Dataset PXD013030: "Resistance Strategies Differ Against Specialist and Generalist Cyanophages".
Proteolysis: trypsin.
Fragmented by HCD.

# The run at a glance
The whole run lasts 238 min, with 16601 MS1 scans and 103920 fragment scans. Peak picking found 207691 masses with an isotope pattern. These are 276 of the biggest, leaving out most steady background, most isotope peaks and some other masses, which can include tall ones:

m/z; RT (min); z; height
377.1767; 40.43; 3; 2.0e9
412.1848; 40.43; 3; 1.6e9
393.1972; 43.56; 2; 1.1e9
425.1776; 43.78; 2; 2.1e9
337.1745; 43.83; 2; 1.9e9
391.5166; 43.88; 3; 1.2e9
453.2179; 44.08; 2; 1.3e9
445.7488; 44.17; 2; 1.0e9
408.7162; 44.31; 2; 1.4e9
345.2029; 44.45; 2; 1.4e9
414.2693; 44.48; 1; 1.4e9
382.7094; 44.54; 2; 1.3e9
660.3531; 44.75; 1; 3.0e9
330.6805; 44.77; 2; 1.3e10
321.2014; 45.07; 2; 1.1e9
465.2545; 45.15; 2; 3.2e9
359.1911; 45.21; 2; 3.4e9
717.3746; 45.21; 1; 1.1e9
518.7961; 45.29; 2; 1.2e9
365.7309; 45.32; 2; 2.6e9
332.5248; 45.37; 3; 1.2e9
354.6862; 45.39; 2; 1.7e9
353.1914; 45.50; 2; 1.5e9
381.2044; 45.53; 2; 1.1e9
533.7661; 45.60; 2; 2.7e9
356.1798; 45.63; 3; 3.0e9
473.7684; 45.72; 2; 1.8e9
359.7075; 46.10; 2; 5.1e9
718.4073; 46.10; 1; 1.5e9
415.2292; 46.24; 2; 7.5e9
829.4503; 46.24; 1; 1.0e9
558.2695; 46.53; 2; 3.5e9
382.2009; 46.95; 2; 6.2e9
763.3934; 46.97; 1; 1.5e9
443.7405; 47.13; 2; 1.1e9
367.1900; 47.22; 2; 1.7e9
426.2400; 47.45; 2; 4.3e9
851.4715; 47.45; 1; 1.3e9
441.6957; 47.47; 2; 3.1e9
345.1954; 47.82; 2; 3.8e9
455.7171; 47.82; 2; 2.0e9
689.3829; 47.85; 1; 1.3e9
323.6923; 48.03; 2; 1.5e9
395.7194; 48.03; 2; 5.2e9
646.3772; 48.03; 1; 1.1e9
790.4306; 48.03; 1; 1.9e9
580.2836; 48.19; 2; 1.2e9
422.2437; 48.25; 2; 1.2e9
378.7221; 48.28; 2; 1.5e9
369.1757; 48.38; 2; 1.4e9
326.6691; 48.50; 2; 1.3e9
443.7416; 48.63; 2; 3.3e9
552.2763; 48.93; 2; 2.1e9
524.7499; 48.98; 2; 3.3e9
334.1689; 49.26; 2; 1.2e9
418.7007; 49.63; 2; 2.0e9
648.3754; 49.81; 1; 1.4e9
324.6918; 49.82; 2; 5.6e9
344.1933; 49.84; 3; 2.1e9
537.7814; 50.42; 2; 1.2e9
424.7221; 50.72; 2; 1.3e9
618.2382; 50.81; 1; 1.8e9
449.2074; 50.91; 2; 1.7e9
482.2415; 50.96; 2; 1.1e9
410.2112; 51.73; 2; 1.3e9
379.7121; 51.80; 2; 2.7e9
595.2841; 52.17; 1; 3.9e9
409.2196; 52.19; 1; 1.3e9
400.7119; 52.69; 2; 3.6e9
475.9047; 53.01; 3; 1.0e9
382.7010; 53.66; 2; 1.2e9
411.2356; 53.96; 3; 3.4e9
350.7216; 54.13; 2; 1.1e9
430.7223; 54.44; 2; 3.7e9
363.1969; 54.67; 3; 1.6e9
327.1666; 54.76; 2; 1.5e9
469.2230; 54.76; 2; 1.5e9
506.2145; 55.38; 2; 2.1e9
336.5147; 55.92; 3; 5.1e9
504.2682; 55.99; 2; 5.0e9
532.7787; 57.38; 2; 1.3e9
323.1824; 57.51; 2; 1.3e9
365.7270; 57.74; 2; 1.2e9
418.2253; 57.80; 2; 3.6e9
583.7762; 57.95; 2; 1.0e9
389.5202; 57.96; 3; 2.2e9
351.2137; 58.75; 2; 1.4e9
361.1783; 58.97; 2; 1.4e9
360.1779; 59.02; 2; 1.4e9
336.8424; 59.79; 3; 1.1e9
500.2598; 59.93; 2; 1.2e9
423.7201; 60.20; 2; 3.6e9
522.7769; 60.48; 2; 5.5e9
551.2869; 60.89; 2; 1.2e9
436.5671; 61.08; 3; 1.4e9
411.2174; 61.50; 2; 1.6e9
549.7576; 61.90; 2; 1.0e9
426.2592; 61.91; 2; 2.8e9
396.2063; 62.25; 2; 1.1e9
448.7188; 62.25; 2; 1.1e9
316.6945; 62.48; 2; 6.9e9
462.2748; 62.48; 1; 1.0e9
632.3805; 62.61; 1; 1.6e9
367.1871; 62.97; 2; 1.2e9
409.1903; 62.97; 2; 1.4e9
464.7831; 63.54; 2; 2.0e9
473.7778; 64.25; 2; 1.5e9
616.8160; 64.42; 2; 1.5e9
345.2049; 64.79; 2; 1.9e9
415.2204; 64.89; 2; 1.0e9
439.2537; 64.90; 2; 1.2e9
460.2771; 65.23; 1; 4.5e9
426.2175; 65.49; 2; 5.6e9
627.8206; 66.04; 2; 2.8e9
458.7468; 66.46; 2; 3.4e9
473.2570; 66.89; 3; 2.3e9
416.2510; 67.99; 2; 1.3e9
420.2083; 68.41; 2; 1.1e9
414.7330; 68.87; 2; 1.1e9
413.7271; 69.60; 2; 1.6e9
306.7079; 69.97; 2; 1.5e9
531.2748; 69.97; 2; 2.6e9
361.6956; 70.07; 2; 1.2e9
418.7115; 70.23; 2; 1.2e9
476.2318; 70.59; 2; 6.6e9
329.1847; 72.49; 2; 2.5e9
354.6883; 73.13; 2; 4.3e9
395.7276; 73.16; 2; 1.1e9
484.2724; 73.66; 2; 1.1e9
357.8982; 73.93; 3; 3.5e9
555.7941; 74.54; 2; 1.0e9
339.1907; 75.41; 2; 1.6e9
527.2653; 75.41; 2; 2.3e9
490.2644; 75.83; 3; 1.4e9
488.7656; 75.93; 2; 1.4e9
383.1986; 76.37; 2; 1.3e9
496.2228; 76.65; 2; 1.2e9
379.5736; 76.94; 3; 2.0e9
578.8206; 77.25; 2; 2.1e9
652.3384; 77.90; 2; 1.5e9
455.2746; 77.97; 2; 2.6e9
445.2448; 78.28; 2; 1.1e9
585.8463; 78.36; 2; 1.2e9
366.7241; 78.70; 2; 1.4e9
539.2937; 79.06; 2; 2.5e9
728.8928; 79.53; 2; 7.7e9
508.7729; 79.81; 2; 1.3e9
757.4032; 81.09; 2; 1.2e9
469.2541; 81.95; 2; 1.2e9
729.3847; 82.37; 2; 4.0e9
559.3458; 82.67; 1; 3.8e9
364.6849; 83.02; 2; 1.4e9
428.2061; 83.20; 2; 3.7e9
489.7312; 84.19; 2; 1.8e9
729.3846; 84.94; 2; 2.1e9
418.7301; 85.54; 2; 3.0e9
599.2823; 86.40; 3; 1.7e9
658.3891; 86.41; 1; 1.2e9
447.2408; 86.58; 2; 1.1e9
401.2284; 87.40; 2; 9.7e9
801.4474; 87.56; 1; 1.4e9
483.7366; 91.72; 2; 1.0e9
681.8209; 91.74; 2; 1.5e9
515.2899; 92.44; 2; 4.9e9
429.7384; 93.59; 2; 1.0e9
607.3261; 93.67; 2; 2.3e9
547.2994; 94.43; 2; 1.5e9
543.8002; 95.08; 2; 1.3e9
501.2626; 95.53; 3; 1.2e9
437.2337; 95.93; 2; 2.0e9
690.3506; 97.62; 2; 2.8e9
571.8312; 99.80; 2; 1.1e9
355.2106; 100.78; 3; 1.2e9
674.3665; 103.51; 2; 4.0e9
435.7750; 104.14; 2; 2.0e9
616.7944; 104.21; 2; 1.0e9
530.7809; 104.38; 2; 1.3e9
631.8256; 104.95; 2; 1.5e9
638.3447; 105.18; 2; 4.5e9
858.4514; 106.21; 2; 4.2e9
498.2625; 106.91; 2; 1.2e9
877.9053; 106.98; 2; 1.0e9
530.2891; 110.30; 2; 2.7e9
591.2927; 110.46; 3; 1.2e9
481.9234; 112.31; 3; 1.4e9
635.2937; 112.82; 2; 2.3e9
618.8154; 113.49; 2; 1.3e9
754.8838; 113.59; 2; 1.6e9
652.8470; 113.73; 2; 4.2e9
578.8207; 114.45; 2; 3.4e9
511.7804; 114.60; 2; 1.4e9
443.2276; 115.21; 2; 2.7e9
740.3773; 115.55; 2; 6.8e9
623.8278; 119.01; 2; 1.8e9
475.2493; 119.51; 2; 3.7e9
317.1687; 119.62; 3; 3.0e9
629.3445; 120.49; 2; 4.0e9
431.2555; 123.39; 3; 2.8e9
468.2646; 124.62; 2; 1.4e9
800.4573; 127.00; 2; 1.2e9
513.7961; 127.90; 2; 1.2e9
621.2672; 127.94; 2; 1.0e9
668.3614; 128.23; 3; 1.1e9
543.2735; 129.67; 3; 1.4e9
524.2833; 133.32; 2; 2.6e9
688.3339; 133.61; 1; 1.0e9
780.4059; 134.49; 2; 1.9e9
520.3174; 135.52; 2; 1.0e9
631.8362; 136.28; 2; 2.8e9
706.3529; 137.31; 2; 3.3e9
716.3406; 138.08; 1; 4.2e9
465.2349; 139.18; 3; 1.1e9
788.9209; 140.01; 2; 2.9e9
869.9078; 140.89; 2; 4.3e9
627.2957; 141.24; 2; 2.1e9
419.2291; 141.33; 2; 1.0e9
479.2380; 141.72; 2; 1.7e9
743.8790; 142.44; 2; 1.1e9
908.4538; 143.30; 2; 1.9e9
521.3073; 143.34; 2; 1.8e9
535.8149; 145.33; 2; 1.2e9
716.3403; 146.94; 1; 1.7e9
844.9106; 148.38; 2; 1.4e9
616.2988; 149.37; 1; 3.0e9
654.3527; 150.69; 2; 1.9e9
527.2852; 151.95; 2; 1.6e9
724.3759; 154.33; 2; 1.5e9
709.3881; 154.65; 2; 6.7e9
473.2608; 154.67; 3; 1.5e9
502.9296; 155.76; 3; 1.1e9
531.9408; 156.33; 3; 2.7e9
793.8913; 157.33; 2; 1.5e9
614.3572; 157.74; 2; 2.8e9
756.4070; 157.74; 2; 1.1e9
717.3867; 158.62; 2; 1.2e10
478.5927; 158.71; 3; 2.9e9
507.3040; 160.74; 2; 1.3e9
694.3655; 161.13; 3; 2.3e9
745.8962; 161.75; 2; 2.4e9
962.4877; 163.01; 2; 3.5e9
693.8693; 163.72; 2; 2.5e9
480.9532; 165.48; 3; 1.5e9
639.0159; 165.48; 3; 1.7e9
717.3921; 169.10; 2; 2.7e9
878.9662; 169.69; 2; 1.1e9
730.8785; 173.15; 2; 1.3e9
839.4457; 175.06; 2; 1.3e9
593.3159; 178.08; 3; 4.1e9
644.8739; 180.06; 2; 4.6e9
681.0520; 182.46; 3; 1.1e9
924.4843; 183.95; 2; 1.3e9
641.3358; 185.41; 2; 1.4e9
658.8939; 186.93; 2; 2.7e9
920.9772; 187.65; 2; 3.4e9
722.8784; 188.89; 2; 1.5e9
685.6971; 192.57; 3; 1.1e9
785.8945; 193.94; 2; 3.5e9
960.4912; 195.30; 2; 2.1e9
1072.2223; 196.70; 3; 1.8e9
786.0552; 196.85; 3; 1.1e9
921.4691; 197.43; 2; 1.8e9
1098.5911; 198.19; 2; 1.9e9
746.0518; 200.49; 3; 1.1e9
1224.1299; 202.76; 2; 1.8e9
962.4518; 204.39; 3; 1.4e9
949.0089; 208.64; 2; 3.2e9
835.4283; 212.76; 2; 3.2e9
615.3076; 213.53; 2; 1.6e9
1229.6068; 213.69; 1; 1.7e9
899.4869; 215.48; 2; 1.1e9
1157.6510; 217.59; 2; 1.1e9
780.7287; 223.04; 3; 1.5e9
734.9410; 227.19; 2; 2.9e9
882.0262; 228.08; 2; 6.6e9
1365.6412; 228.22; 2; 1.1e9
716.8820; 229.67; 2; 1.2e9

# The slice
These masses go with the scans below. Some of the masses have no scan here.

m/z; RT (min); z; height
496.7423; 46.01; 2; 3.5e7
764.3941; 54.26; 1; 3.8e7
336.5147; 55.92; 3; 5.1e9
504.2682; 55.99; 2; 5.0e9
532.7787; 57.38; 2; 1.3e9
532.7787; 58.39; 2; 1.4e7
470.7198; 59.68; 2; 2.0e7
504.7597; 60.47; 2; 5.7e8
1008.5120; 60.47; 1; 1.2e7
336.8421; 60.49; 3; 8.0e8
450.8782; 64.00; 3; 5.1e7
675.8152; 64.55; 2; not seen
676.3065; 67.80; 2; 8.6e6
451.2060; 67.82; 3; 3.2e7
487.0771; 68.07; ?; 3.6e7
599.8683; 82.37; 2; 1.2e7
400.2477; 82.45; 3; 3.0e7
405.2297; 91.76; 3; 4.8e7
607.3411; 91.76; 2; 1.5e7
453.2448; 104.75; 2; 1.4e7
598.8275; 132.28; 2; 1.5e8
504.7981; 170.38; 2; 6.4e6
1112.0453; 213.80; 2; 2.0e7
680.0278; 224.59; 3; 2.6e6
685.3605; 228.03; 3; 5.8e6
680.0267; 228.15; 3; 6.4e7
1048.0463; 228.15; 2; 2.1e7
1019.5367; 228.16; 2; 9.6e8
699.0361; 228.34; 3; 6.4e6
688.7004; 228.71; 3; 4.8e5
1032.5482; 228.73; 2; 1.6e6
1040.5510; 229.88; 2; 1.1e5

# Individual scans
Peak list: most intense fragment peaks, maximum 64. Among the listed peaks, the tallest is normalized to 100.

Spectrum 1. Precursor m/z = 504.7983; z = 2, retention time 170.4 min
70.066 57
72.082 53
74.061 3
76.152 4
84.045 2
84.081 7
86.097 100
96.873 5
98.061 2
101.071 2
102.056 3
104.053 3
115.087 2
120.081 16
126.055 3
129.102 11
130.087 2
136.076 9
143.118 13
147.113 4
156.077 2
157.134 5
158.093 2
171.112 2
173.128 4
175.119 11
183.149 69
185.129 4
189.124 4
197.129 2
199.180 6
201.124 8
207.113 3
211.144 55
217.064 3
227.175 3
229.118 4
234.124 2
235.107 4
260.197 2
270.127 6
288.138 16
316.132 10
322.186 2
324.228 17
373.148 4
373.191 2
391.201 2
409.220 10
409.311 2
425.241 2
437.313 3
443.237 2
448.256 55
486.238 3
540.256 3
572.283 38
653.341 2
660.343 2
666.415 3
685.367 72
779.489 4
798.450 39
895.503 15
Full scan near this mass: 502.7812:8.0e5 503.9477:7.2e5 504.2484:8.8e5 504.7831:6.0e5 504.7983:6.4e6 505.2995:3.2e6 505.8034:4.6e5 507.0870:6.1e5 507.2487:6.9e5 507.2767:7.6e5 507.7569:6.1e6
Peptide: LPILYSFR [near certain]
Fragment assignments: y1+ 175.119 | y2+ 322.186 | y3+ 409.220 | y4+ 572.283 | y5+ 685.367 | y6+ 798.450 | y7+ 895.503 | y7++ 448.256 | b2+ 211.144 | b3+ 324.228 | b4+ 437.313 | y1-NH3+ 158.093 | a2+ 183.149 | internal IL-CO 199.180 | internal SF-CO 207.113 | internal IL 227.175 | internal SF 235.107 | Imm-P 70.066 | Imm-L/I 86.097 | Imm-F 120.081 | Imm-Y 136.076

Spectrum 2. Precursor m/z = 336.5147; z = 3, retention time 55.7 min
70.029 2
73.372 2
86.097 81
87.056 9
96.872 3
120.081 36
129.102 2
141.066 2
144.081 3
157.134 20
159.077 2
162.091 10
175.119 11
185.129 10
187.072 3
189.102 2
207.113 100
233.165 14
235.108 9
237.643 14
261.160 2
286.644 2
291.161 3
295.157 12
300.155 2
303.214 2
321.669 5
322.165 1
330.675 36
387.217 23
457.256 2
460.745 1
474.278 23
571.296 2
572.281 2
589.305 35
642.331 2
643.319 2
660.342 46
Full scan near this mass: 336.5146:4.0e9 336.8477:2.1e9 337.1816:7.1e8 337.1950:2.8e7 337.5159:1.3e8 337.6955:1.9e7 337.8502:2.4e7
Peptide: SFIADGNKR [near certain]
Fragment assignments: y1+ 175.119 | y2+ 303.214 | y4+ 474.278 | y4++ 237.643 | y5+ 589.305 | y5++ 295.157 | y6+ 660.342 | y6++ 330.675 | y7++ 387.217 | b2+ 235.108 | y4-NH3+ 457.256 | y5-H2O+ 571.296 | y5-NH3+ 572.281 | y5-NH3++ 286.644 | y6-H2O+ 642.331 | y6-NH3+ 643.319 | y6-H2O++ 321.669 | y6-NH3++ 322.165 | a2+ 207.113 | internal IA-CO 157.134 | internal AD-CO 159.077 | internal IA 185.129 | internal AD 187.072 | internal FI-CO 233.165 | internal FI 261.160 | internal IAD 300.155 | Imm-L/I 86.097 | Imm-N 87.056 | Imm-F 120.081

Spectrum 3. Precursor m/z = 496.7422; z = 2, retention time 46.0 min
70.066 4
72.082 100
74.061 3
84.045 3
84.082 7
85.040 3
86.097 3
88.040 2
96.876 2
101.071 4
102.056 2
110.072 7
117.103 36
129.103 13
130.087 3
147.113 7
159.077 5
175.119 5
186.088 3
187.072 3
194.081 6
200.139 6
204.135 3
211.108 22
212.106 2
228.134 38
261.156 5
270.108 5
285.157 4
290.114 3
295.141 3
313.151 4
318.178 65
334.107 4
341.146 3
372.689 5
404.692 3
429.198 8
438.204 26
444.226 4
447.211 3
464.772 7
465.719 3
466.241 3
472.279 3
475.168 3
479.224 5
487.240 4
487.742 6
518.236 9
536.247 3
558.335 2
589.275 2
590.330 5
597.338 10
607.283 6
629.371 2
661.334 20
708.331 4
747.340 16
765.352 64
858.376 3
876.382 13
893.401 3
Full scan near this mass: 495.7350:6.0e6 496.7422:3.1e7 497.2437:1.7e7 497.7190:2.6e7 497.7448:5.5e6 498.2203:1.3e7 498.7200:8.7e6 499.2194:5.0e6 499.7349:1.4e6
Peptide: VQGTAW[Dioxidation]GGGK [very likely]
Fragment assignments: y1+ 147.113 | y2+ 204.135 | y3+ 261.156 | y4+ 318.178 | y5+ 536.247 | y6+ 607.283 | y7+ 708.331 | y8+ 765.352 | y9++ 447.211 | b2+ 228.134 | b3+ 285.157 | y1-H2O+ 129.103 | y1-NH3+ 130.087 | y8-H2O+ 747.340 | y9-NH3+ 876.382 | y9-H2O++ 438.204 | b2-NH3+ 211.108 | a2+ 200.139 | prec-H2O++ 487.742 | internal GT 159.077 | internal QG 186.088 | internal AW[Dioxidation] 290.114 | Imm-V 72.082 | Imm-T 74.061 | Imm-Q-NH3 84.045 | Imm-K-NH3 84.082 | Imm-Q 101.071

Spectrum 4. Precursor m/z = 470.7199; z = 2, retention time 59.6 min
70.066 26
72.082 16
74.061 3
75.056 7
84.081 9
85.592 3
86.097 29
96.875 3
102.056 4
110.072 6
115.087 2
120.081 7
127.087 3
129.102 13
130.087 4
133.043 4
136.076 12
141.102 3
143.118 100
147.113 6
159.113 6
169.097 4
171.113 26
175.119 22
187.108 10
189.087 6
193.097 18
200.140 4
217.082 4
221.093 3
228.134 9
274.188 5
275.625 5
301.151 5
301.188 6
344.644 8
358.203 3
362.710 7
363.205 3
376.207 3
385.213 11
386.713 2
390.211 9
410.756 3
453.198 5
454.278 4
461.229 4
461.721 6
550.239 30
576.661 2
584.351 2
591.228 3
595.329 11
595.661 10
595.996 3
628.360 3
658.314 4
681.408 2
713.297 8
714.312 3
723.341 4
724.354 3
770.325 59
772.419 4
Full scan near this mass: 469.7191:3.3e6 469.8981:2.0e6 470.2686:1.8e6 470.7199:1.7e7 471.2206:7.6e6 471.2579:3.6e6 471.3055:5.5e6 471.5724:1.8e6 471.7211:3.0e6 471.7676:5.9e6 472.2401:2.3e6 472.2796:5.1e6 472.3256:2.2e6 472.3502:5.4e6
Peptide: GIGYC[Carbamidomethyl]SQR [near certain]
Fragment assignments: y1+ 175.119 | y3+ 390.211 | y4+ 550.239 | y4++ 275.625 | y5+ 713.297 | y6+ 770.325 | b2+ 171.113 | b3+ 228.134 | a2+ 143.118 | a3+ 200.140 | internal GY-CO 193.097 | internal GY 221.093 | Imm-L/I 86.097 | Imm-C(cam) 133.043 | Imm-Y 136.076

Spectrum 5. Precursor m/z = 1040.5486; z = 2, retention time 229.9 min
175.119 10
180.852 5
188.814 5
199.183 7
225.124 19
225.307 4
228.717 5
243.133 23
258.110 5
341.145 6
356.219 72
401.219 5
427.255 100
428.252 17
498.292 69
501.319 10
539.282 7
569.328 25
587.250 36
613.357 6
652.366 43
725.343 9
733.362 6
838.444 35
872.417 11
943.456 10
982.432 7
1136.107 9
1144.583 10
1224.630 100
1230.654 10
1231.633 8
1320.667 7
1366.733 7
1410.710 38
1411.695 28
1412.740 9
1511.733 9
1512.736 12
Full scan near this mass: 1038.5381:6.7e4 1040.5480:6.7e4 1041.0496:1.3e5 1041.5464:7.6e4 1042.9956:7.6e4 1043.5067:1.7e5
Peptide: [Acetyl]-SLLAAATWPLAAFGEFTSGK [very likely]
Fragment assignments: y5+ 539.282 | y7+ 725.343 | y8+ 872.417 | y9+ 943.456 | y12+ 1224.630 | y13+ 1410.710 | y14+ 1511.733 | b2+ 243.133 | b3+ 356.219 | b4+ 427.255 | b5+ 498.292 | b6+ 569.328 | b14+ 1412.740 | b2-H2O+ 225.124 | b7-H2O+ 652.366 | b8-H2O+ 838.444 | y14+ iso1 1512.736

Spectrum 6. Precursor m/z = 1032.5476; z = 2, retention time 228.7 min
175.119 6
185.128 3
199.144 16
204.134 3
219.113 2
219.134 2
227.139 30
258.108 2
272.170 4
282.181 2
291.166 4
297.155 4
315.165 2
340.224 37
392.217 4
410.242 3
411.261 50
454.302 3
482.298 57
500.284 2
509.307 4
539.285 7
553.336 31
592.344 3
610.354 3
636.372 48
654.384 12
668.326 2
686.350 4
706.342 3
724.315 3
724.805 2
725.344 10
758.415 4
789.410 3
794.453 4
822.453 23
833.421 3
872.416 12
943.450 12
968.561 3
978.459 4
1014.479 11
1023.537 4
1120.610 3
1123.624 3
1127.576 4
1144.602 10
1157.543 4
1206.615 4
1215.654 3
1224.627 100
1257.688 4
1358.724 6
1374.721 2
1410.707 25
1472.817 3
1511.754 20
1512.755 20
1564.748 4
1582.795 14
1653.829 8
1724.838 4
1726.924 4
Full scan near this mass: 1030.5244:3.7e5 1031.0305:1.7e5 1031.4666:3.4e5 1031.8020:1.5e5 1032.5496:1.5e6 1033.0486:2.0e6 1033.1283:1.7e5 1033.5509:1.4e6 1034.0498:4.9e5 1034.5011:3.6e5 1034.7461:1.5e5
Against scan 5, the neutral mass is about 16.00 Da lighter. Shared peaks include that scan's y5+, y7+, y8+, y9+, y12+, y13+ and y14+. Moved by the same mass: that scan's b3+ to 340.224, b4+ to 411.261, b5+ to 482.298, b6+ to 553.336.
Peptide: [Delta:H(2)C(2)]-SLLAAATWPLAAFGEFTSGK [very likely]
Fragment assignments: y2+ 204.134 | y3+ 291.166 | y4+ 392.217 | y5+ 539.285 | y6+ 668.326 | y7+ 725.344 | y8+ 872.416 | y9+ 943.450 | y11+ 1127.576 | y12+ 1224.627 | y13+ 1410.707 | y14+ 1511.754 | y15+ 1582.795 | y16+ 1653.829 | b2+ 227.139 | b3+ 340.224 | b4+ 411.261 | b5+ 482.298 | b6+ 553.336 | b7+ 654.384 | y12-H2O+ 1206.615 | b7-H2O+ 636.372 | b8-H2O+ 822.453 | a2+ 199.144 | a5+ 454.302 | prec-H2O++ 1023.537 | internal LA 185.128 | internal AF 219.113 | internal PLA 282.181 | internal AAAT 315.165 | internal PLAAF 500.284 | y14+ iso1 1512.755

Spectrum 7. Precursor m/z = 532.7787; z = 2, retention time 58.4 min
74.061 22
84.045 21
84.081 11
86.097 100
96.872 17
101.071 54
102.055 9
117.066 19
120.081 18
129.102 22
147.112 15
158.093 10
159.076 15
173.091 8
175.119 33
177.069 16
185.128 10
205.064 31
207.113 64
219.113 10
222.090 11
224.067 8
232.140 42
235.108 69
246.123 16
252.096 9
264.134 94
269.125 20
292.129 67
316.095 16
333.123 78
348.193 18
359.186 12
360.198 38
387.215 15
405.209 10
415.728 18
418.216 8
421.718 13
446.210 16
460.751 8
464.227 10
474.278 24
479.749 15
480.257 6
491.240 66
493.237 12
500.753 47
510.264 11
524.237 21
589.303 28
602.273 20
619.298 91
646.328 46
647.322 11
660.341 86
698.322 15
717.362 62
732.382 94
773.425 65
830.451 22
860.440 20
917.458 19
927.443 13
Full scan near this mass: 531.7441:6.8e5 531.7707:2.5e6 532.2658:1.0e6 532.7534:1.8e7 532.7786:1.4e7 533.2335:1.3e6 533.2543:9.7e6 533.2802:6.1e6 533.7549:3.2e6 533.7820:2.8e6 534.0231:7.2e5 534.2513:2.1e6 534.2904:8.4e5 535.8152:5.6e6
Peptide: SFIAD[Carbamidomethyl]GNKR [long shot] / SFIADGNK[Carbamidomethyl]R [long shot] / [Carbamidomethyl]-SFIADGNKR [long shot]
Fragment assignments (best match): y1+ 175.119 | y4+ 474.278 | y5+ 646.328 | y6+ 717.362 | y6++ 359.186 | y7+ 830.451 | y7++ 415.728 | b2+ 235.108 | b3+ 348.193 | y1-NH3+ 158.093 | y8-H2O++ 480.257 | a2+ 207.113 | Imm-K-NH3 84.081 | Imm-L/I 86.097 | Imm-F 120.081

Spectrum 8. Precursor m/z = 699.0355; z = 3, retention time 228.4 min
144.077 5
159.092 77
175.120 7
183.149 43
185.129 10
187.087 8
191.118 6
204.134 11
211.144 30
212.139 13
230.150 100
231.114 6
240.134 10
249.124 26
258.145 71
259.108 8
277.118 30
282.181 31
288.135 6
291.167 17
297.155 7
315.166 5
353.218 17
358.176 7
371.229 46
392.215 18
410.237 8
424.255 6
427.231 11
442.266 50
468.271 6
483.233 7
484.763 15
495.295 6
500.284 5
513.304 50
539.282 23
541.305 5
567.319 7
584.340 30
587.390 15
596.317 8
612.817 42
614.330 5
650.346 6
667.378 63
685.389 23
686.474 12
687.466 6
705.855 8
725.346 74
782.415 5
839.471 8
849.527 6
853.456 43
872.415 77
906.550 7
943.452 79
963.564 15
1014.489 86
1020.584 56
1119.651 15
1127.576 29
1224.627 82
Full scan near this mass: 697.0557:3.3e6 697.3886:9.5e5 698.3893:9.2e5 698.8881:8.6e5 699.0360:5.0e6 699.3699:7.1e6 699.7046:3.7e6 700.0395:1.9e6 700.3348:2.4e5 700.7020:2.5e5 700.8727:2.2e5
Relative to scan 5, the neutral mass is about 15.00 Da heavier. Shared peaks include that scan's y5+, y7+, y8+, y9+ and y12+. Shifted by that mass: that scan's b3+ to 371.229, b4+ to 442.266, b5+ to 513.304, b6+ to 584.340.
Peptide: [Carbamidomethyl]-SLLAAATWPLAAFGEFTSGK [likely]
Fragment assignments: y2+ 204.134 | y3+ 291.167 | y4+ 392.215 | y5+ 539.282 | y7+ 725.346 | y8+ 872.415 | y9+ 943.452 | y10+ 1014.489 | y11+ 1127.576 | y12+ 1224.627 | y12++ 612.817 | y13++ 705.855 | b2+ 258.145 | b3+ 371.229 | b4+ 442.266 | b5+ 513.304 | b6+ 584.340 | b7+ 685.389 | b2-H2O+ 240.134 | b3-H2O+ 353.218 | b4-H2O+ 424.255 | b5-H2O+ 495.295 | b7-H2O+ 667.378 | b8-H2O+ 853.456 | a2+ 230.150 | internal PL-CO 183.149 | internal LA 185.129 | internal PL 211.144 | internal FT-H2O 231.114 | internal FT 249.124 | internal EF-H2O 259.108 | internal EF 277.118 | internal PLA 282.181 | internal TW 288.135 | internal AAAT 315.166 | internal PLAAF 500.284 | Imm-W 159.092

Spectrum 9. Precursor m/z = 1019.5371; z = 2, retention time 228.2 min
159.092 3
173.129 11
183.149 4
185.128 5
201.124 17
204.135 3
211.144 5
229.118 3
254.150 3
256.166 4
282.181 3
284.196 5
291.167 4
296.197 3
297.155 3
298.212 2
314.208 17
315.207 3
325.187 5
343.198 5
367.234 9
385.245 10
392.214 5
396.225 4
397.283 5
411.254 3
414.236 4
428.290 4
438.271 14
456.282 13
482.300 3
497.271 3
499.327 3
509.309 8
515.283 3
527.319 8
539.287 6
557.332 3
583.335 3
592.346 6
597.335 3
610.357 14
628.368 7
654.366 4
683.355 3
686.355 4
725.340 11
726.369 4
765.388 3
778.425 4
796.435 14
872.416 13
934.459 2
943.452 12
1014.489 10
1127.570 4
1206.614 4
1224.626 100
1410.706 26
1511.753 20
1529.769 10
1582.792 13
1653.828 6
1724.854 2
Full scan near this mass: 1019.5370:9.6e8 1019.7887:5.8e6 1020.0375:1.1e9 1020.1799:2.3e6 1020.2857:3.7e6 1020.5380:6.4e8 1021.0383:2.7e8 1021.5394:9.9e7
Compared with scan 6, this peptide measures about 26.02 Da lighter. The peaks in common include that scan's y8+, y9+, y11+, y12+, y13+, y14+, y15+ and y16+. Moved by the same mass: scan 6's b2+ to 201.124, b3+ to 314.208, b4+ to 385.245, b5+ to 456.282, b6+ to 527.319.
Peptide: SLLAAATWPLAAFGEFTSGK [near certain]
Fragment assignments: y2+ 204.135 | y3+ 291.167 | y4+ 392.214 | y5+ 539.287 | y7+ 725.340 | y8+ 872.416 | y9+ 943.452 | y10+ 1014.489 | y11+ 1127.570 | y12+ 1224.626 | y13+ 1410.706 | y14+ 1511.753 | y15+ 1582.792 | y16+ 1653.828 | y17+ 1724.854 | b2+ 201.124 | b3+ 314.208 | b4+ 385.245 | b5+ 456.282 | b6+ 527.319 | b7+ 628.368 | y12-H2O+ 1206.614 | b3-H2O+ 296.197 | b4-H2O+ 367.234 | b5-H2O+ 438.271 | b6-H2O+ 509.309 | b7-H2O+ 610.357 | b8-H2O+ 796.435 | a2+ 173.129 | a5+ 428.290 | a6+ 499.327 | internal PL-CO 183.149 | internal LA 185.128 | internal PL 211.144 | internal LAA 256.166 | internal PLA 282.181 | internal LLA 298.212 | Imm-W 159.092

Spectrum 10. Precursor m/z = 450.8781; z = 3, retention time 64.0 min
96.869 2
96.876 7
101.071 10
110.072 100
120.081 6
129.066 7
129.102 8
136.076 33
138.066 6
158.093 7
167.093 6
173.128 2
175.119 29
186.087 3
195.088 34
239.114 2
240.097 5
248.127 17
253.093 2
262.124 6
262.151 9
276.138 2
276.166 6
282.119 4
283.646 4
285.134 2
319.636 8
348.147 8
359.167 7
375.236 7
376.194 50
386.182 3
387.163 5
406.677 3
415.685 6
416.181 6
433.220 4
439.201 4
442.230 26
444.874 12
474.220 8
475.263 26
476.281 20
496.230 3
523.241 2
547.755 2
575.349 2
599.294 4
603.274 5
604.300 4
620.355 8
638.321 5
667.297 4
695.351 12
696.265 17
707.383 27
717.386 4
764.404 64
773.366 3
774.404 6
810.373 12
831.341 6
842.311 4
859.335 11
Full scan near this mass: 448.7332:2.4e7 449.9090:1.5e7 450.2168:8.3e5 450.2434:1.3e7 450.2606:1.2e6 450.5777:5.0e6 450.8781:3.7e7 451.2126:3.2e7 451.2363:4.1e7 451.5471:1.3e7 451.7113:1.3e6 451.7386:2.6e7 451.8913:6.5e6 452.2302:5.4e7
Peptide: QQFHDGYVNSR [near certain]
Fragment assignments: y1+ 175.119 | y2+ 262.151 | y3+ 376.194 | y4+ 475.263 | y5+ 638.321 | y6+ 695.351 | y7+ 810.373 | y8++ 474.220 | y9++ 547.755 | y1-NH3+ 158.093 | y3-NH3+ 359.167 | y10-NH3++ 603.274 | b2-H2O+ 239.114 | b2-NH3+ 240.097 | b3-H2O+ 386.182 | b3-NH3+ 387.163 | b4-H2O+ 523.241 | b4-H2O++ 262.124 | b5-H2O++ 319.636 | b6-H2O++ 348.147 | b7-NH3+ 859.335 | a1+ 101.071 | prec-H2O+++ 444.874 | internal HD 253.093 | internal FH 285.134 | Imm-H 110.072 | Imm-F 120.081 | Imm-Y 136.076

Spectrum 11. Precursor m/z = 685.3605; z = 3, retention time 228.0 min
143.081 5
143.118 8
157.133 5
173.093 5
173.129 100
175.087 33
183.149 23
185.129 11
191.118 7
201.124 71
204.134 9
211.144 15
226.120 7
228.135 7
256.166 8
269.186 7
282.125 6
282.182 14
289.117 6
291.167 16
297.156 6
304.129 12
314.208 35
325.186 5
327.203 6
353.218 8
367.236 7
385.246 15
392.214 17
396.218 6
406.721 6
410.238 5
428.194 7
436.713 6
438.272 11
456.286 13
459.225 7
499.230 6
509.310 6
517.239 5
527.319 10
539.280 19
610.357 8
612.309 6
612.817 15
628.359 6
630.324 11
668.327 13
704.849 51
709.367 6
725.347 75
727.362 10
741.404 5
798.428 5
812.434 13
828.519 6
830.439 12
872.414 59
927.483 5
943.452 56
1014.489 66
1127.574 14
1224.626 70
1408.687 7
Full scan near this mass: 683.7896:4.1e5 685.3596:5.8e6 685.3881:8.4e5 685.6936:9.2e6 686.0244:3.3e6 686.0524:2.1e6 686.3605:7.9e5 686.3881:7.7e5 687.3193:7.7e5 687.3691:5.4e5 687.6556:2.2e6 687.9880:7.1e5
Against scan 9, this peptide measures about 16.00 Da heavier. Shared peaks include scan 9's y4+, y5+, y7+, y8+, y9+, y10+, y11+ and y12+.
Peptide: SLLAAATW[Oxidation]PLAAFGEFTSGK [likely]
Fragment assignments: y2+ 204.134 | y3+ 291.167 | y4+ 392.214 | y5+ 539.280 | y6+ 668.327 | y7+ 725.347 | y8+ 872.414 | y8++ 436.713 | y9+ 943.452 | y10+ 1014.489 | y11+ 1127.574 | y12+ 1224.626 | y12++ 612.817 | b2+ 201.124 | b3+ 314.208 | b4+ 385.246 | b5+ 456.286 | b6+ 527.319 | b8+ 830.439 | y8-NH3++ 428.194 | y13-H2O+ 1408.687 | y13-H2O++ 704.849 | b4-H2O+ 367.236 | b5-H2O+ 438.272 | b6-H2O+ 509.310 | b7-H2O+ 610.357 | b8-H2O+ 812.434 | a2+ 173.129 | internal AA 143.081 | internal LA-CO 157.133 | internal AT 173.093 | internal PL-CO 183.149 | internal LA 185.129 | internal PL 211.144 | internal LAA 256.166 | internal PLA 282.182 | internal TW[Oxidation] 304.129 | internal LAAA 327.203 | internal PLAA 353.218

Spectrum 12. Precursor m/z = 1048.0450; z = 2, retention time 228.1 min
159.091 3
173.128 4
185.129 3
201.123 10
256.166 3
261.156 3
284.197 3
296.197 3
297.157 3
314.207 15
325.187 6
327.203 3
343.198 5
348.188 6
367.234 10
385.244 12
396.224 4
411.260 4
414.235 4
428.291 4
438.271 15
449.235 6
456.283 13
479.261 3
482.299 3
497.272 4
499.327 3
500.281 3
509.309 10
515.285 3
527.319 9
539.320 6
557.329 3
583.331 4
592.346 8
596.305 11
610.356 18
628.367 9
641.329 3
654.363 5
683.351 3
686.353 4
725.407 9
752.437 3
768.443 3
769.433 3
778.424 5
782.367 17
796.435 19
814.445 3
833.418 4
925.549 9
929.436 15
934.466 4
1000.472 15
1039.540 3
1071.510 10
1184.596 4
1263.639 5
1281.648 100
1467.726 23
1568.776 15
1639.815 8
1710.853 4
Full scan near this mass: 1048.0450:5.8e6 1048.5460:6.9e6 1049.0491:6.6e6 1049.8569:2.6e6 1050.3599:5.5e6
Peptide: none found

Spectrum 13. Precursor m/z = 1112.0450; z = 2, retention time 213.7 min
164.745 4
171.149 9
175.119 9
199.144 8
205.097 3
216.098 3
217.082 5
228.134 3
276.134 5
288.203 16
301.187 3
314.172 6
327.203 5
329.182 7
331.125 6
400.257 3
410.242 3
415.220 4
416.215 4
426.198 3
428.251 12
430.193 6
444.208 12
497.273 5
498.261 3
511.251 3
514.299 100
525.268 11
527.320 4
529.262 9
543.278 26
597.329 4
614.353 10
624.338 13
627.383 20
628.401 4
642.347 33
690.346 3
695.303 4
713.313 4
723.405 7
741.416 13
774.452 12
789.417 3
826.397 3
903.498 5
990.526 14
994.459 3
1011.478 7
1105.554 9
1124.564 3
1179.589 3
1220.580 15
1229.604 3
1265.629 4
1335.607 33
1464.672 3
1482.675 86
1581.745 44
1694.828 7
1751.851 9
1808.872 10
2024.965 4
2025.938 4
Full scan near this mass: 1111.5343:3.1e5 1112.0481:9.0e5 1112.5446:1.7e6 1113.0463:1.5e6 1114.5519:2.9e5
Peptide: VVDTGGLVFDDDSEFLPEIR [near certain]
Fragment assignments: y1+ 175.119 | y2+ 288.203 | y4+ 514.299 | y5+ 627.383 | y6+ 774.452 | y7+ 903.498 | y8+ 990.526 | y9+ 1105.554 | y10+ 1220.580 | y11+ 1335.607 | y12+ 1482.675 | y13+ 1581.745 | y14+ 1694.828 | y15+ 1751.851 | y16+ 1808.872 | b2+ 199.144 | b3+ 314.172 | b4+ 415.220 | b6+ 529.262 | b7+ 642.347 | b8+ 741.416 | y4-NH3+ 497.273 | y12-H2O+ 1464.672 | b6-H2O+ 511.251 | b7-H2O+ 624.338 | b8-H2O+ 723.405 | a2+ 171.149 | a7+ 614.353 | internal TGG 216.098 | internal DT 217.082 | internal GGL 228.134 | internal GGLV 327.203 | internal TGGL 329.182 | internal DTGG 331.125

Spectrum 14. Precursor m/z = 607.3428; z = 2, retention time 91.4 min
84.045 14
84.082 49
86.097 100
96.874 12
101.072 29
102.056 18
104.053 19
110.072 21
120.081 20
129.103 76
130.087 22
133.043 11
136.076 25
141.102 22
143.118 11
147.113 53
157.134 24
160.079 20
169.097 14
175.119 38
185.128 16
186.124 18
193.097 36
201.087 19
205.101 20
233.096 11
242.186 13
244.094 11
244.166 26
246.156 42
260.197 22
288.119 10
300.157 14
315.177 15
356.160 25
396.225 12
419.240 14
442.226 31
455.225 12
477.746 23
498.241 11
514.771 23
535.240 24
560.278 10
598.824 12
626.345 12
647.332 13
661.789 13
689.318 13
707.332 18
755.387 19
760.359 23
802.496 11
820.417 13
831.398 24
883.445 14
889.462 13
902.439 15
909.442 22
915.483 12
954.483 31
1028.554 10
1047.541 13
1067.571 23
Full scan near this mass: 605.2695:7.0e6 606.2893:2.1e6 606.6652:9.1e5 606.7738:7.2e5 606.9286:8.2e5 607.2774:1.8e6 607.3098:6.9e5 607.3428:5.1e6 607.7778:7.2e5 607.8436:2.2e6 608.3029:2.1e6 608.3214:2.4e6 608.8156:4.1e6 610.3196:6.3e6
Peptide: C[Carbamidomethyl]RIPVEQALK [near certain]
Fragment assignments: y1+ 147.113 | y2+ 260.197 | b5+ 626.345 | b6+ 755.387 | b7+ 883.445 | b7++ 442.226 | b8+ 954.483 | b8++ 477.746 | b9+ 1067.571 | y1-H2O+ 129.103 | y1-NH3+ 130.087 | y2-H2O+ 242.186 | a1+ 133.043 | prec-NH3++ 598.824 | Imm-E-H2O 84.045 | Imm-K-NH3 84.082 | Imm-L/I 86.097 | Imm-Q 101.072 | Imm-E 102.056

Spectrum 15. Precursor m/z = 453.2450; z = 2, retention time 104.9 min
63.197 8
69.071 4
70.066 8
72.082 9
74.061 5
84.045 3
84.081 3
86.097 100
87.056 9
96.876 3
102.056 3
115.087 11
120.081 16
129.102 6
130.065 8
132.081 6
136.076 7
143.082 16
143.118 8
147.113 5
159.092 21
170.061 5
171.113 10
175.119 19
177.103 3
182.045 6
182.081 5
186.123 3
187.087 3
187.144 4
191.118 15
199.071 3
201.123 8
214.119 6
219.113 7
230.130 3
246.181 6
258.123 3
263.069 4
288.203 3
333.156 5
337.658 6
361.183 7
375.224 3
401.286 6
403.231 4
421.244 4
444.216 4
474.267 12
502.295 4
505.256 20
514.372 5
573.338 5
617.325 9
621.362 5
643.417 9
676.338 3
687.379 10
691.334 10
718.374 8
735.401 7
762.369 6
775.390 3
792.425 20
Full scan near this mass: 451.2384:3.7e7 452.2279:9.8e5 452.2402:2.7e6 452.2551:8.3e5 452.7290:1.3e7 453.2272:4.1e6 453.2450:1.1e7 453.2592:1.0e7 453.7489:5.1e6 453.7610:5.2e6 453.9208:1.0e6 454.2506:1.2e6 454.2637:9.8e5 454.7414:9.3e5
Peptide: AFNVIADR [near certain]
Fragment assignments: y1+ 175.119 | y3+ 361.183 | y4+ 474.267 | y5+ 573.338 | y6+ 687.379 | b2+ 219.113 | b3+ 333.156 | a2+ 191.118 | Imm-V 72.082 | Imm-L/I 86.097 | Imm-N 87.056 | Imm-F 120.081
Probably mixed in: IGNFVEVK (2+), giving y1+ 147.113 | b2+ 171.113 | y2+ 246.181 | y3+ 375.224 | y5+ 621.362 | y6+ 735.401 | y7+ 792.425

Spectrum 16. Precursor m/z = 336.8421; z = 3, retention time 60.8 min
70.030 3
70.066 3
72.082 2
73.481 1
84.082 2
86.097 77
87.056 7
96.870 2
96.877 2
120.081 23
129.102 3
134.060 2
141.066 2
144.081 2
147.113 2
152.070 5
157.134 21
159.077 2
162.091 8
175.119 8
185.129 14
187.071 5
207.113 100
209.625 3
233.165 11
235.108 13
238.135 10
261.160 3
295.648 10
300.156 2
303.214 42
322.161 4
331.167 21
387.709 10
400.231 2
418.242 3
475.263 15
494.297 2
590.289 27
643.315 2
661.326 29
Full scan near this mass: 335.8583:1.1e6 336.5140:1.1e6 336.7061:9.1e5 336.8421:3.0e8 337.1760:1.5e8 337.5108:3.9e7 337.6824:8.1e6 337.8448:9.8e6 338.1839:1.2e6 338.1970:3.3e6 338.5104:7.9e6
Against scan 2, this peptide measures about 0.98 Da heavier. Shared peaks include scan 2's b2+, y1+ and y2+. Moved by the same mass, divided by the ion's charge: scan 2's y4+ to 475.263, y4++ to 238.135, y5+ to 590.289, y5++ to 295.648, y6+ to 661.326.
Peptide: SFIADGN[Deamidated]KR [near certain]
Fragment assignments: y1+ 175.119 | y2+ 303.214 | y3+ 418.242 | y3++ 209.625 | y4+ 475.263 | y4++ 238.135 | y5+ 590.289 | y5++ 295.648 | y6+ 661.326 | y6++ 331.167 | y7++ 387.709 | b2+ 235.108 | y3-H2O+ 400.231 | y6-H2O+ 643.315 | y6-H2O++ 322.161 | a2+ 207.113 | internal IA-CO 157.134 | internal AD-CO 159.077 | internal IA 185.129 | internal AD 187.071 | internal FI-CO 233.165 | internal FI 261.160 | internal IAD 300.156 | Imm-K-NH3 84.082 | Imm-L/I 86.097 | Imm-F 120.081

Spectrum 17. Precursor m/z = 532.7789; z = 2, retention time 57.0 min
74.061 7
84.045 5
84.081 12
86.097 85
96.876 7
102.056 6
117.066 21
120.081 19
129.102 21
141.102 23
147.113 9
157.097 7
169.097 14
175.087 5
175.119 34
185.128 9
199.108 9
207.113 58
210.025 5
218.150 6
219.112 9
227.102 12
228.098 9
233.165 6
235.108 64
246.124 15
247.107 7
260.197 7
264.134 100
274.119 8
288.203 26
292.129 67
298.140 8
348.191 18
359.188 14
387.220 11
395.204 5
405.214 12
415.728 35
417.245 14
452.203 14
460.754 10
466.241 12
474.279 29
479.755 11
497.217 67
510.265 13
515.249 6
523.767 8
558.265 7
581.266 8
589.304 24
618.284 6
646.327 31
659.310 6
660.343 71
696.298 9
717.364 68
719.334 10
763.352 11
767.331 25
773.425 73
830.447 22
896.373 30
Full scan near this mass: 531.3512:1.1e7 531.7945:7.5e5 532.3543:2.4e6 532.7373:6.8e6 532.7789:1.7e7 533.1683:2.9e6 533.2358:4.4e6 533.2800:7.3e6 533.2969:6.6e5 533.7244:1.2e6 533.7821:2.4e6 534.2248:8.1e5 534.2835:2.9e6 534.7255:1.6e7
Against scan 2, the neutral mass is about 57.02 Da heavier. The peaks in common include scan 2's y1+, y4+, y5+, y6+ and y7++. Moved by the same mass: that scan's b2+ to 292.129.
Peptide: [Carbamidomethyl]-SFIADGNKR [likely]
Fragment assignments: y1+ 175.119 | y4+ 474.279 | y5+ 589.304 | y6+ 660.343 | y7+ 773.425 | y7++ 387.220 | y8++ 460.754 | b2+ 292.129 | b3+ 405.214 | b2-H2O+ 274.119 | a1+ 117.066 | a2+ 264.134 | internal IA 185.128 | Imm-K-NH3 84.081 | Imm-L/I 86.097 | Imm-F 120.081

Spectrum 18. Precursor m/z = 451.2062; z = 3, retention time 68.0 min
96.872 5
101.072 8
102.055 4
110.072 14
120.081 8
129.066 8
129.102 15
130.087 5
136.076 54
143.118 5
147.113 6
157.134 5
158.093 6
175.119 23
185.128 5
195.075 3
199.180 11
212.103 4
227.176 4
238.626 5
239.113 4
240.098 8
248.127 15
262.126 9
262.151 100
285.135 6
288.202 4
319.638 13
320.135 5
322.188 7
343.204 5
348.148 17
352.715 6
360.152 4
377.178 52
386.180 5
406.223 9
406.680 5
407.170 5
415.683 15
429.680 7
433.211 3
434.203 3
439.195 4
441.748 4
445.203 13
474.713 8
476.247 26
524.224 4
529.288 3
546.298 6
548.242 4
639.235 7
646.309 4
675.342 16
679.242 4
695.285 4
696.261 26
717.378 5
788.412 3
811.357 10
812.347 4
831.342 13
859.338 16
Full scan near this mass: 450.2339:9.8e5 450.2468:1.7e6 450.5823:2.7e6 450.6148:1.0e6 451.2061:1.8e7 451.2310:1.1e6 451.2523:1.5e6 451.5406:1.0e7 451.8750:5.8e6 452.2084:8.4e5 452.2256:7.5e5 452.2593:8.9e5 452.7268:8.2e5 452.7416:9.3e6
Relative to scan 10, this peptide measures about 0.98 Da heavier. Recurring here: that scan's y1+ and y2+. Shifted by that mass, divided by the ion's charge: scan 10's y3+ to 377.178, y4+ to 476.247, y7+ to 811.357, y8++ to 474.713, y9++ to 548.242.
Peptide: QQFHDGYVN[Deamidated]SR [near certain]
Fragment assignments: y1+ 175.119 | y2+ 262.151 | y3+ 377.178 | y4+ 476.247 | y4++ 238.626 | y7+ 811.357 | y8++ 474.713 | y9++ 548.242 | y1-NH3+ 158.093 | y3-NH3+ 360.152 | b2-H2O+ 239.113 | b2-NH3+ 240.098 | b3-H2O+ 386.180 | b4-NH3+ 524.224 | b4-H2O++ 262.126 | b5-H2O++ 319.638 | b6-H2O+ 695.285 | b6-H2O++ 348.148 | b7-NH3+ 859.338 | b7-H2O++ 429.680 | a1+ 101.072 | prec-H2O+++ 445.203 | internal FH 285.135 | Imm-H 110.072 | Imm-F 120.081 | Imm-Y 136.076

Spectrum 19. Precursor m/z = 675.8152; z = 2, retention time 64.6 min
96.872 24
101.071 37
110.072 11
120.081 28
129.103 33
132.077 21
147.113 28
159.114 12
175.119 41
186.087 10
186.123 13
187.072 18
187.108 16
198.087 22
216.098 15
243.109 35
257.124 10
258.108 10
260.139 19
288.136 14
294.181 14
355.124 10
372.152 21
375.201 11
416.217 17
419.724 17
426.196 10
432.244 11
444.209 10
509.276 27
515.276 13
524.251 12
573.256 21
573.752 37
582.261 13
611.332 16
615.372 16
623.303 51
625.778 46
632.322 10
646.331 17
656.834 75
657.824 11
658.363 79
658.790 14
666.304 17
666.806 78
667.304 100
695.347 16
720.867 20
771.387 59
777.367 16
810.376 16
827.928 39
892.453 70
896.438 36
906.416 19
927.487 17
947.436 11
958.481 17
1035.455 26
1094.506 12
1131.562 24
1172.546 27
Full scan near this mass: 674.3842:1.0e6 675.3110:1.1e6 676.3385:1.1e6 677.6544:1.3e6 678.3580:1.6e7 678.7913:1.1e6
Same neutral mass as scan 10, in a different charge state. Shared peaks include that scan's y1+, y6+ and y7+.
Peptide: QQFHDGYVNSR [near certain]
Fragment assignments: y1+ 175.119 | y6+ 695.347 | y7+ 810.376 | y8+ 947.436 | y9+ 1094.506 | b2+ 257.124 | a1+ 101.071 | prec-H2O++ 666.806 | prec-NH3++ 667.304 | Imm-H 110.072 | Imm-F 120.081

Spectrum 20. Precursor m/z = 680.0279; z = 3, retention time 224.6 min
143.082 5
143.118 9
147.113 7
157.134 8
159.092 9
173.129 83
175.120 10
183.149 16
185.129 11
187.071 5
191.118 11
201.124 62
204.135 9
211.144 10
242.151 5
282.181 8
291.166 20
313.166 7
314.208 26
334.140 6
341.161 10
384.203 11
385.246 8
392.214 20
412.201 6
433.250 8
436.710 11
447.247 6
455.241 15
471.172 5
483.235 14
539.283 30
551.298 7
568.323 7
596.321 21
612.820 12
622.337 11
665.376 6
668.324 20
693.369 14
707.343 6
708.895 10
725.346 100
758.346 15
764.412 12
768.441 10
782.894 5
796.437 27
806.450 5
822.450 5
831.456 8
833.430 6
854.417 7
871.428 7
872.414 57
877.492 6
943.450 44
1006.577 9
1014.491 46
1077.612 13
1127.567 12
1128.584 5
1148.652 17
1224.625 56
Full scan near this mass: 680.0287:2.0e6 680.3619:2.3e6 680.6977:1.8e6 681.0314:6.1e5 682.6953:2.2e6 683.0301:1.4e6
Same neutral mass as scan 9, at another charge, but 4 min earlier. The peaks in common include that scan's y4+, y5+, y7+, y8+, y9+, y10+, y11+ and y12+.
Peptide: SLLAAATWPLAAFGEFTSGK [near certain]
Fragment assignments: y1+ 147.113 | y2+ 204.135 | y3+ 291.166 | y4+ 392.214 | y5+ 539.283 | y6+ 668.324 | y7+ 725.346 | y8+ 872.414 | y8++ 436.710 | y9+ 943.450 | y10+ 1014.491 | y11+ 1127.567 | y12+ 1224.625 | y12++ 612.820 | b2+ 201.124 | b3+ 314.208 | b4+ 385.246 | y7-H2O+ 707.343 | y15-H2O++ 782.894 | b8-H2O+ 796.437 | b10-H2O+ 1006.577 | b11-H2O+ 1077.612 | b12-H2O+ 1148.652 | a2+ 173.129 | internal AA 143.082 | internal LA-CO 157.134 | internal PL-CO 183.149 | internal LA 185.129 | internal GE 187.071 | internal PL 211.144 | internal PLA 282.181 | internal FGE 334.140 | Imm-W 159.092

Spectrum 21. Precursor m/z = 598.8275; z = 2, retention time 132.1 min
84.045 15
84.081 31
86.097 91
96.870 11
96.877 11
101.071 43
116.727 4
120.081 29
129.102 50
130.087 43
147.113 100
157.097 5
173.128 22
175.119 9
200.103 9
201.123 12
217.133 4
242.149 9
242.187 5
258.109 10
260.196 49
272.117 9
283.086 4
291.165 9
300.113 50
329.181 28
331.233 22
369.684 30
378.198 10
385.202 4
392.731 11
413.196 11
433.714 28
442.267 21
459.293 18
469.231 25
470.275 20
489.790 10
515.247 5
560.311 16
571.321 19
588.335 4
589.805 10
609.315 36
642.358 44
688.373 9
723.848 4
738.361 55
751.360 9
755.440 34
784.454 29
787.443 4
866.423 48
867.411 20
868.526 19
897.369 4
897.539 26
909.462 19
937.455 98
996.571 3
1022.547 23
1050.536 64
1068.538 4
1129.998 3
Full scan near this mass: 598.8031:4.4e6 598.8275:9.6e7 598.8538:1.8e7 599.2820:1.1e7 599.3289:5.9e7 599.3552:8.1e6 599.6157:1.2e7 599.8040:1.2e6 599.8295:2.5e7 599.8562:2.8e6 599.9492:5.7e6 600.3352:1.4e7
Relative to scan 14, this peptide measures about 17.03 Da lighter. Shared peaks include that scan's y1+ and y2+. Shifted by that mass, divided by the ion's charge: scan 14's b5+ to 609.315, b6+ to 738.361, b7+ to 866.423, b7++ to 433.714, b8+ to 937.455.
Peptide: C[Pyro-carbamidomethyl]RIPVEQALK [likely]
Fragment assignments: y1+ 147.113 | y2+ 260.196 | y3+ 331.233 | y4+ 459.293 | y5+ 588.335 | y7+ 784.454 | y7++ 392.731 | y8+ 897.539 | b2+ 300.113 | b3+ 413.196 | b5+ 609.315 | b6+ 738.361 | b6++ 369.684 | b7+ 866.423 | b7++ 433.714 | b8+ 937.455 | b8++ 469.231 | b9+ 1050.536 | y1-H2O+ 129.102 | y1-NH3+ 130.087 | y2-H2O+ 242.187 | y4-NH3+ 442.267 | b2-NH3+ 283.086 | a2+ 272.117 | a3+ 385.202 | a8+ 909.462 | a9+ 1022.547 | internal QA 200.103 | internal EQ 258.109 | Imm-E-H2O 84.045 | Imm-K-NH3 84.081 | Imm-L/I 86.097 | Imm-Q 101.071

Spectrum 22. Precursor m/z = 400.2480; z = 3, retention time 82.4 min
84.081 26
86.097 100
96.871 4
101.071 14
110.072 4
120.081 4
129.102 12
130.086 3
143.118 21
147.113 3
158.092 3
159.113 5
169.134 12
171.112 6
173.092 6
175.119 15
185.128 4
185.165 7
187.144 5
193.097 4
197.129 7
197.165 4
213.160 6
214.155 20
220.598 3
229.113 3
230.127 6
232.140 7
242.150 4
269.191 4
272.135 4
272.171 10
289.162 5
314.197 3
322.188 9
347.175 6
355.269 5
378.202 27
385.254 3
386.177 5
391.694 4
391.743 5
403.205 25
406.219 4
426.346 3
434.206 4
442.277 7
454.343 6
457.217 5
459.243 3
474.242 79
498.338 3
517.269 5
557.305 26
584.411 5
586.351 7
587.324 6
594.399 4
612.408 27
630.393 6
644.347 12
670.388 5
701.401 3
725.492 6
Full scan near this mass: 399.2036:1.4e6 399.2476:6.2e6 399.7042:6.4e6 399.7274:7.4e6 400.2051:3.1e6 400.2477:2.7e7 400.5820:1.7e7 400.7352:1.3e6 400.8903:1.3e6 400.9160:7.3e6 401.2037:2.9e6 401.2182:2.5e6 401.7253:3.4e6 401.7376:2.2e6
Peptide: KILVTGIANNR [near certain]
Fragment assignments: y1+ 175.119 | y2+ 289.162 | y3+ 403.205 | y4+ 474.242 | y5+ 587.324 | y6+ 644.347 | b3+ 355.269 | b4+ 454.343 | b6+ 612.408 | b7+ 725.492 | y1-NH3+ 158.092 | y2-NH3+ 272.135 | y3-NH3+ 386.177 | y4-NH3+ 457.217 | y4-NH3++ 229.113 | b3-H2O++ 169.134 | b5-H2O++ 269.191 | b6-H2O+ 594.399 | a4+ 426.346 | a6+ 584.411 | internal GI-CO 143.118 | internal GI 171.112 | internal IA 185.128 | internal LV-CO 185.165 | internal LV 213.160 | internal GIA 242.150 | Imm-K-NH3 84.081 | Imm-L/I 86.097

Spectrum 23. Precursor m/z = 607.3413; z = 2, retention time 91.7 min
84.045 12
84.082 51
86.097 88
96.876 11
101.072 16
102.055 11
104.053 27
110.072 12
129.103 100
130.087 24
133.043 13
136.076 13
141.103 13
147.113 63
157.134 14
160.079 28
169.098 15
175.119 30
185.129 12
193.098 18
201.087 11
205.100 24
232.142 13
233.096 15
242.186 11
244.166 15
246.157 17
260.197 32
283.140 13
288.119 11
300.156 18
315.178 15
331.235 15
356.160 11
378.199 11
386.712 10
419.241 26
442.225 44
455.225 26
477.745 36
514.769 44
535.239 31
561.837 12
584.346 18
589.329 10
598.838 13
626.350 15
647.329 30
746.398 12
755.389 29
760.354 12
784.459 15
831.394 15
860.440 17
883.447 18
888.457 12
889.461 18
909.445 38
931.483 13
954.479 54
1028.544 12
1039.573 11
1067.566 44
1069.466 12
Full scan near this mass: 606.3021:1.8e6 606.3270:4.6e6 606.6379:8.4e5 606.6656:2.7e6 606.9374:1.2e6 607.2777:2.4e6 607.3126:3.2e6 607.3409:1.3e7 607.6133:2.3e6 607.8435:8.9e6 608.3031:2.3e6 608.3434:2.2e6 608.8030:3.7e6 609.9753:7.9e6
Same precursor as scan 14 and at about the same time. Recurring here: that scan's b6+, b7+, b7++, b8+, b8++, b9+, y1+ and y2+.
Peptide: C[Carbamidomethyl]RIPVEQALK [near certain]
Fragment assignments: y1+ 147.113 | y2+ 260.197 | y3+ 331.235 | y7+ 784.459 | b5+ 626.350 | b6+ 755.389 | b6++ 378.199 | b7+ 883.447 | b7++ 442.225 | b8+ 954.479 | b8++ 477.745 | b9+ 1067.566 | y1-H2O+ 129.103 | y1-NH3+ 130.087 | y2-H2O+ 242.186 | a1+ 133.043 | a9+ 1039.573 | Imm-E-H2O 84.045 | Imm-K-NH3 84.082 | Imm-L/I 86.097 | Imm-Q 101.072 | Imm-E 102.055

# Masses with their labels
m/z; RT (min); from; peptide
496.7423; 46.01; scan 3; VQGTAW[Dioxidation]GGGK
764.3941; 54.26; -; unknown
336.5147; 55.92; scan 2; SFIADGNKR
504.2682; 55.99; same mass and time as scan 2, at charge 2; SFIADGNKR
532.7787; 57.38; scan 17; [Carbamidomethyl]-SFIADGNKR (uncertain)
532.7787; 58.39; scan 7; SFIAD[Carbamidomethyl]GNKR (only a guess)
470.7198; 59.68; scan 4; GIGYC[Carbamidomethyl]SQR
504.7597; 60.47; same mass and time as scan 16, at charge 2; SFIADGN[Deamidated]KR
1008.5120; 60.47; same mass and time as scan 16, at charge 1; SFIADGN[Deamidated]KR
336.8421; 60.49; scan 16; SFIADGN[Deamidated]KR
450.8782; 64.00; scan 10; QQFHDGYVNSR
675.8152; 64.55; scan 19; QQFHDGYVNSR
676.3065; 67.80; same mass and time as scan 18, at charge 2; QQFHDGYVN[Deamidated]SR
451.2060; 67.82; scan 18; QQFHDGYVN[Deamidated]SR
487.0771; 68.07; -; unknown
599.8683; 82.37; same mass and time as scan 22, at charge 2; KILVTGIANNR
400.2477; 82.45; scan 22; KILVTGIANNR
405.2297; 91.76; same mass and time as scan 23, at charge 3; C[Carbamidomethyl]RIPVEQALK
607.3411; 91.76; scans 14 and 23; C[Carbamidomethyl]RIPVEQALK
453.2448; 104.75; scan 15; AFNVIADR
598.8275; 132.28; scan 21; C[Pyro-carbamidomethyl]RIPVEQALK (uncertain)
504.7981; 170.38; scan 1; LPILYSFR
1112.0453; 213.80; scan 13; VVDTGGLVFDDDSEFLPEIR
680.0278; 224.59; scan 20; SLLAAATWPLAAFGEFTSGK
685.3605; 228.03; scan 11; SLLAAATW[Oxidation]PLAAFGEFTSGK (uncertain)
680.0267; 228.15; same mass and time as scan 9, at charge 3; SLLAAATWPLAAFGEFTSGK
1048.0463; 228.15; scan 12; unknown
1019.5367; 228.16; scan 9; SLLAAATWPLAAFGEFTSGK
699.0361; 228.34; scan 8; [Carbamidomethyl]-SLLAAATWPLAAFGEFTSGK (uncertain)
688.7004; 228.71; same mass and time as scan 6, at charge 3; [Delta:H(2)C(2)]-SLLAAATWPLAAFGEFTSGK
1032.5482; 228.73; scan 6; [Delta:H(2)C(2)]-SLLAAATWPLAAFGEFTSGK
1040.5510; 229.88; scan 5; [Acetyl]-SLLAAATWPLAAFGEFTSGK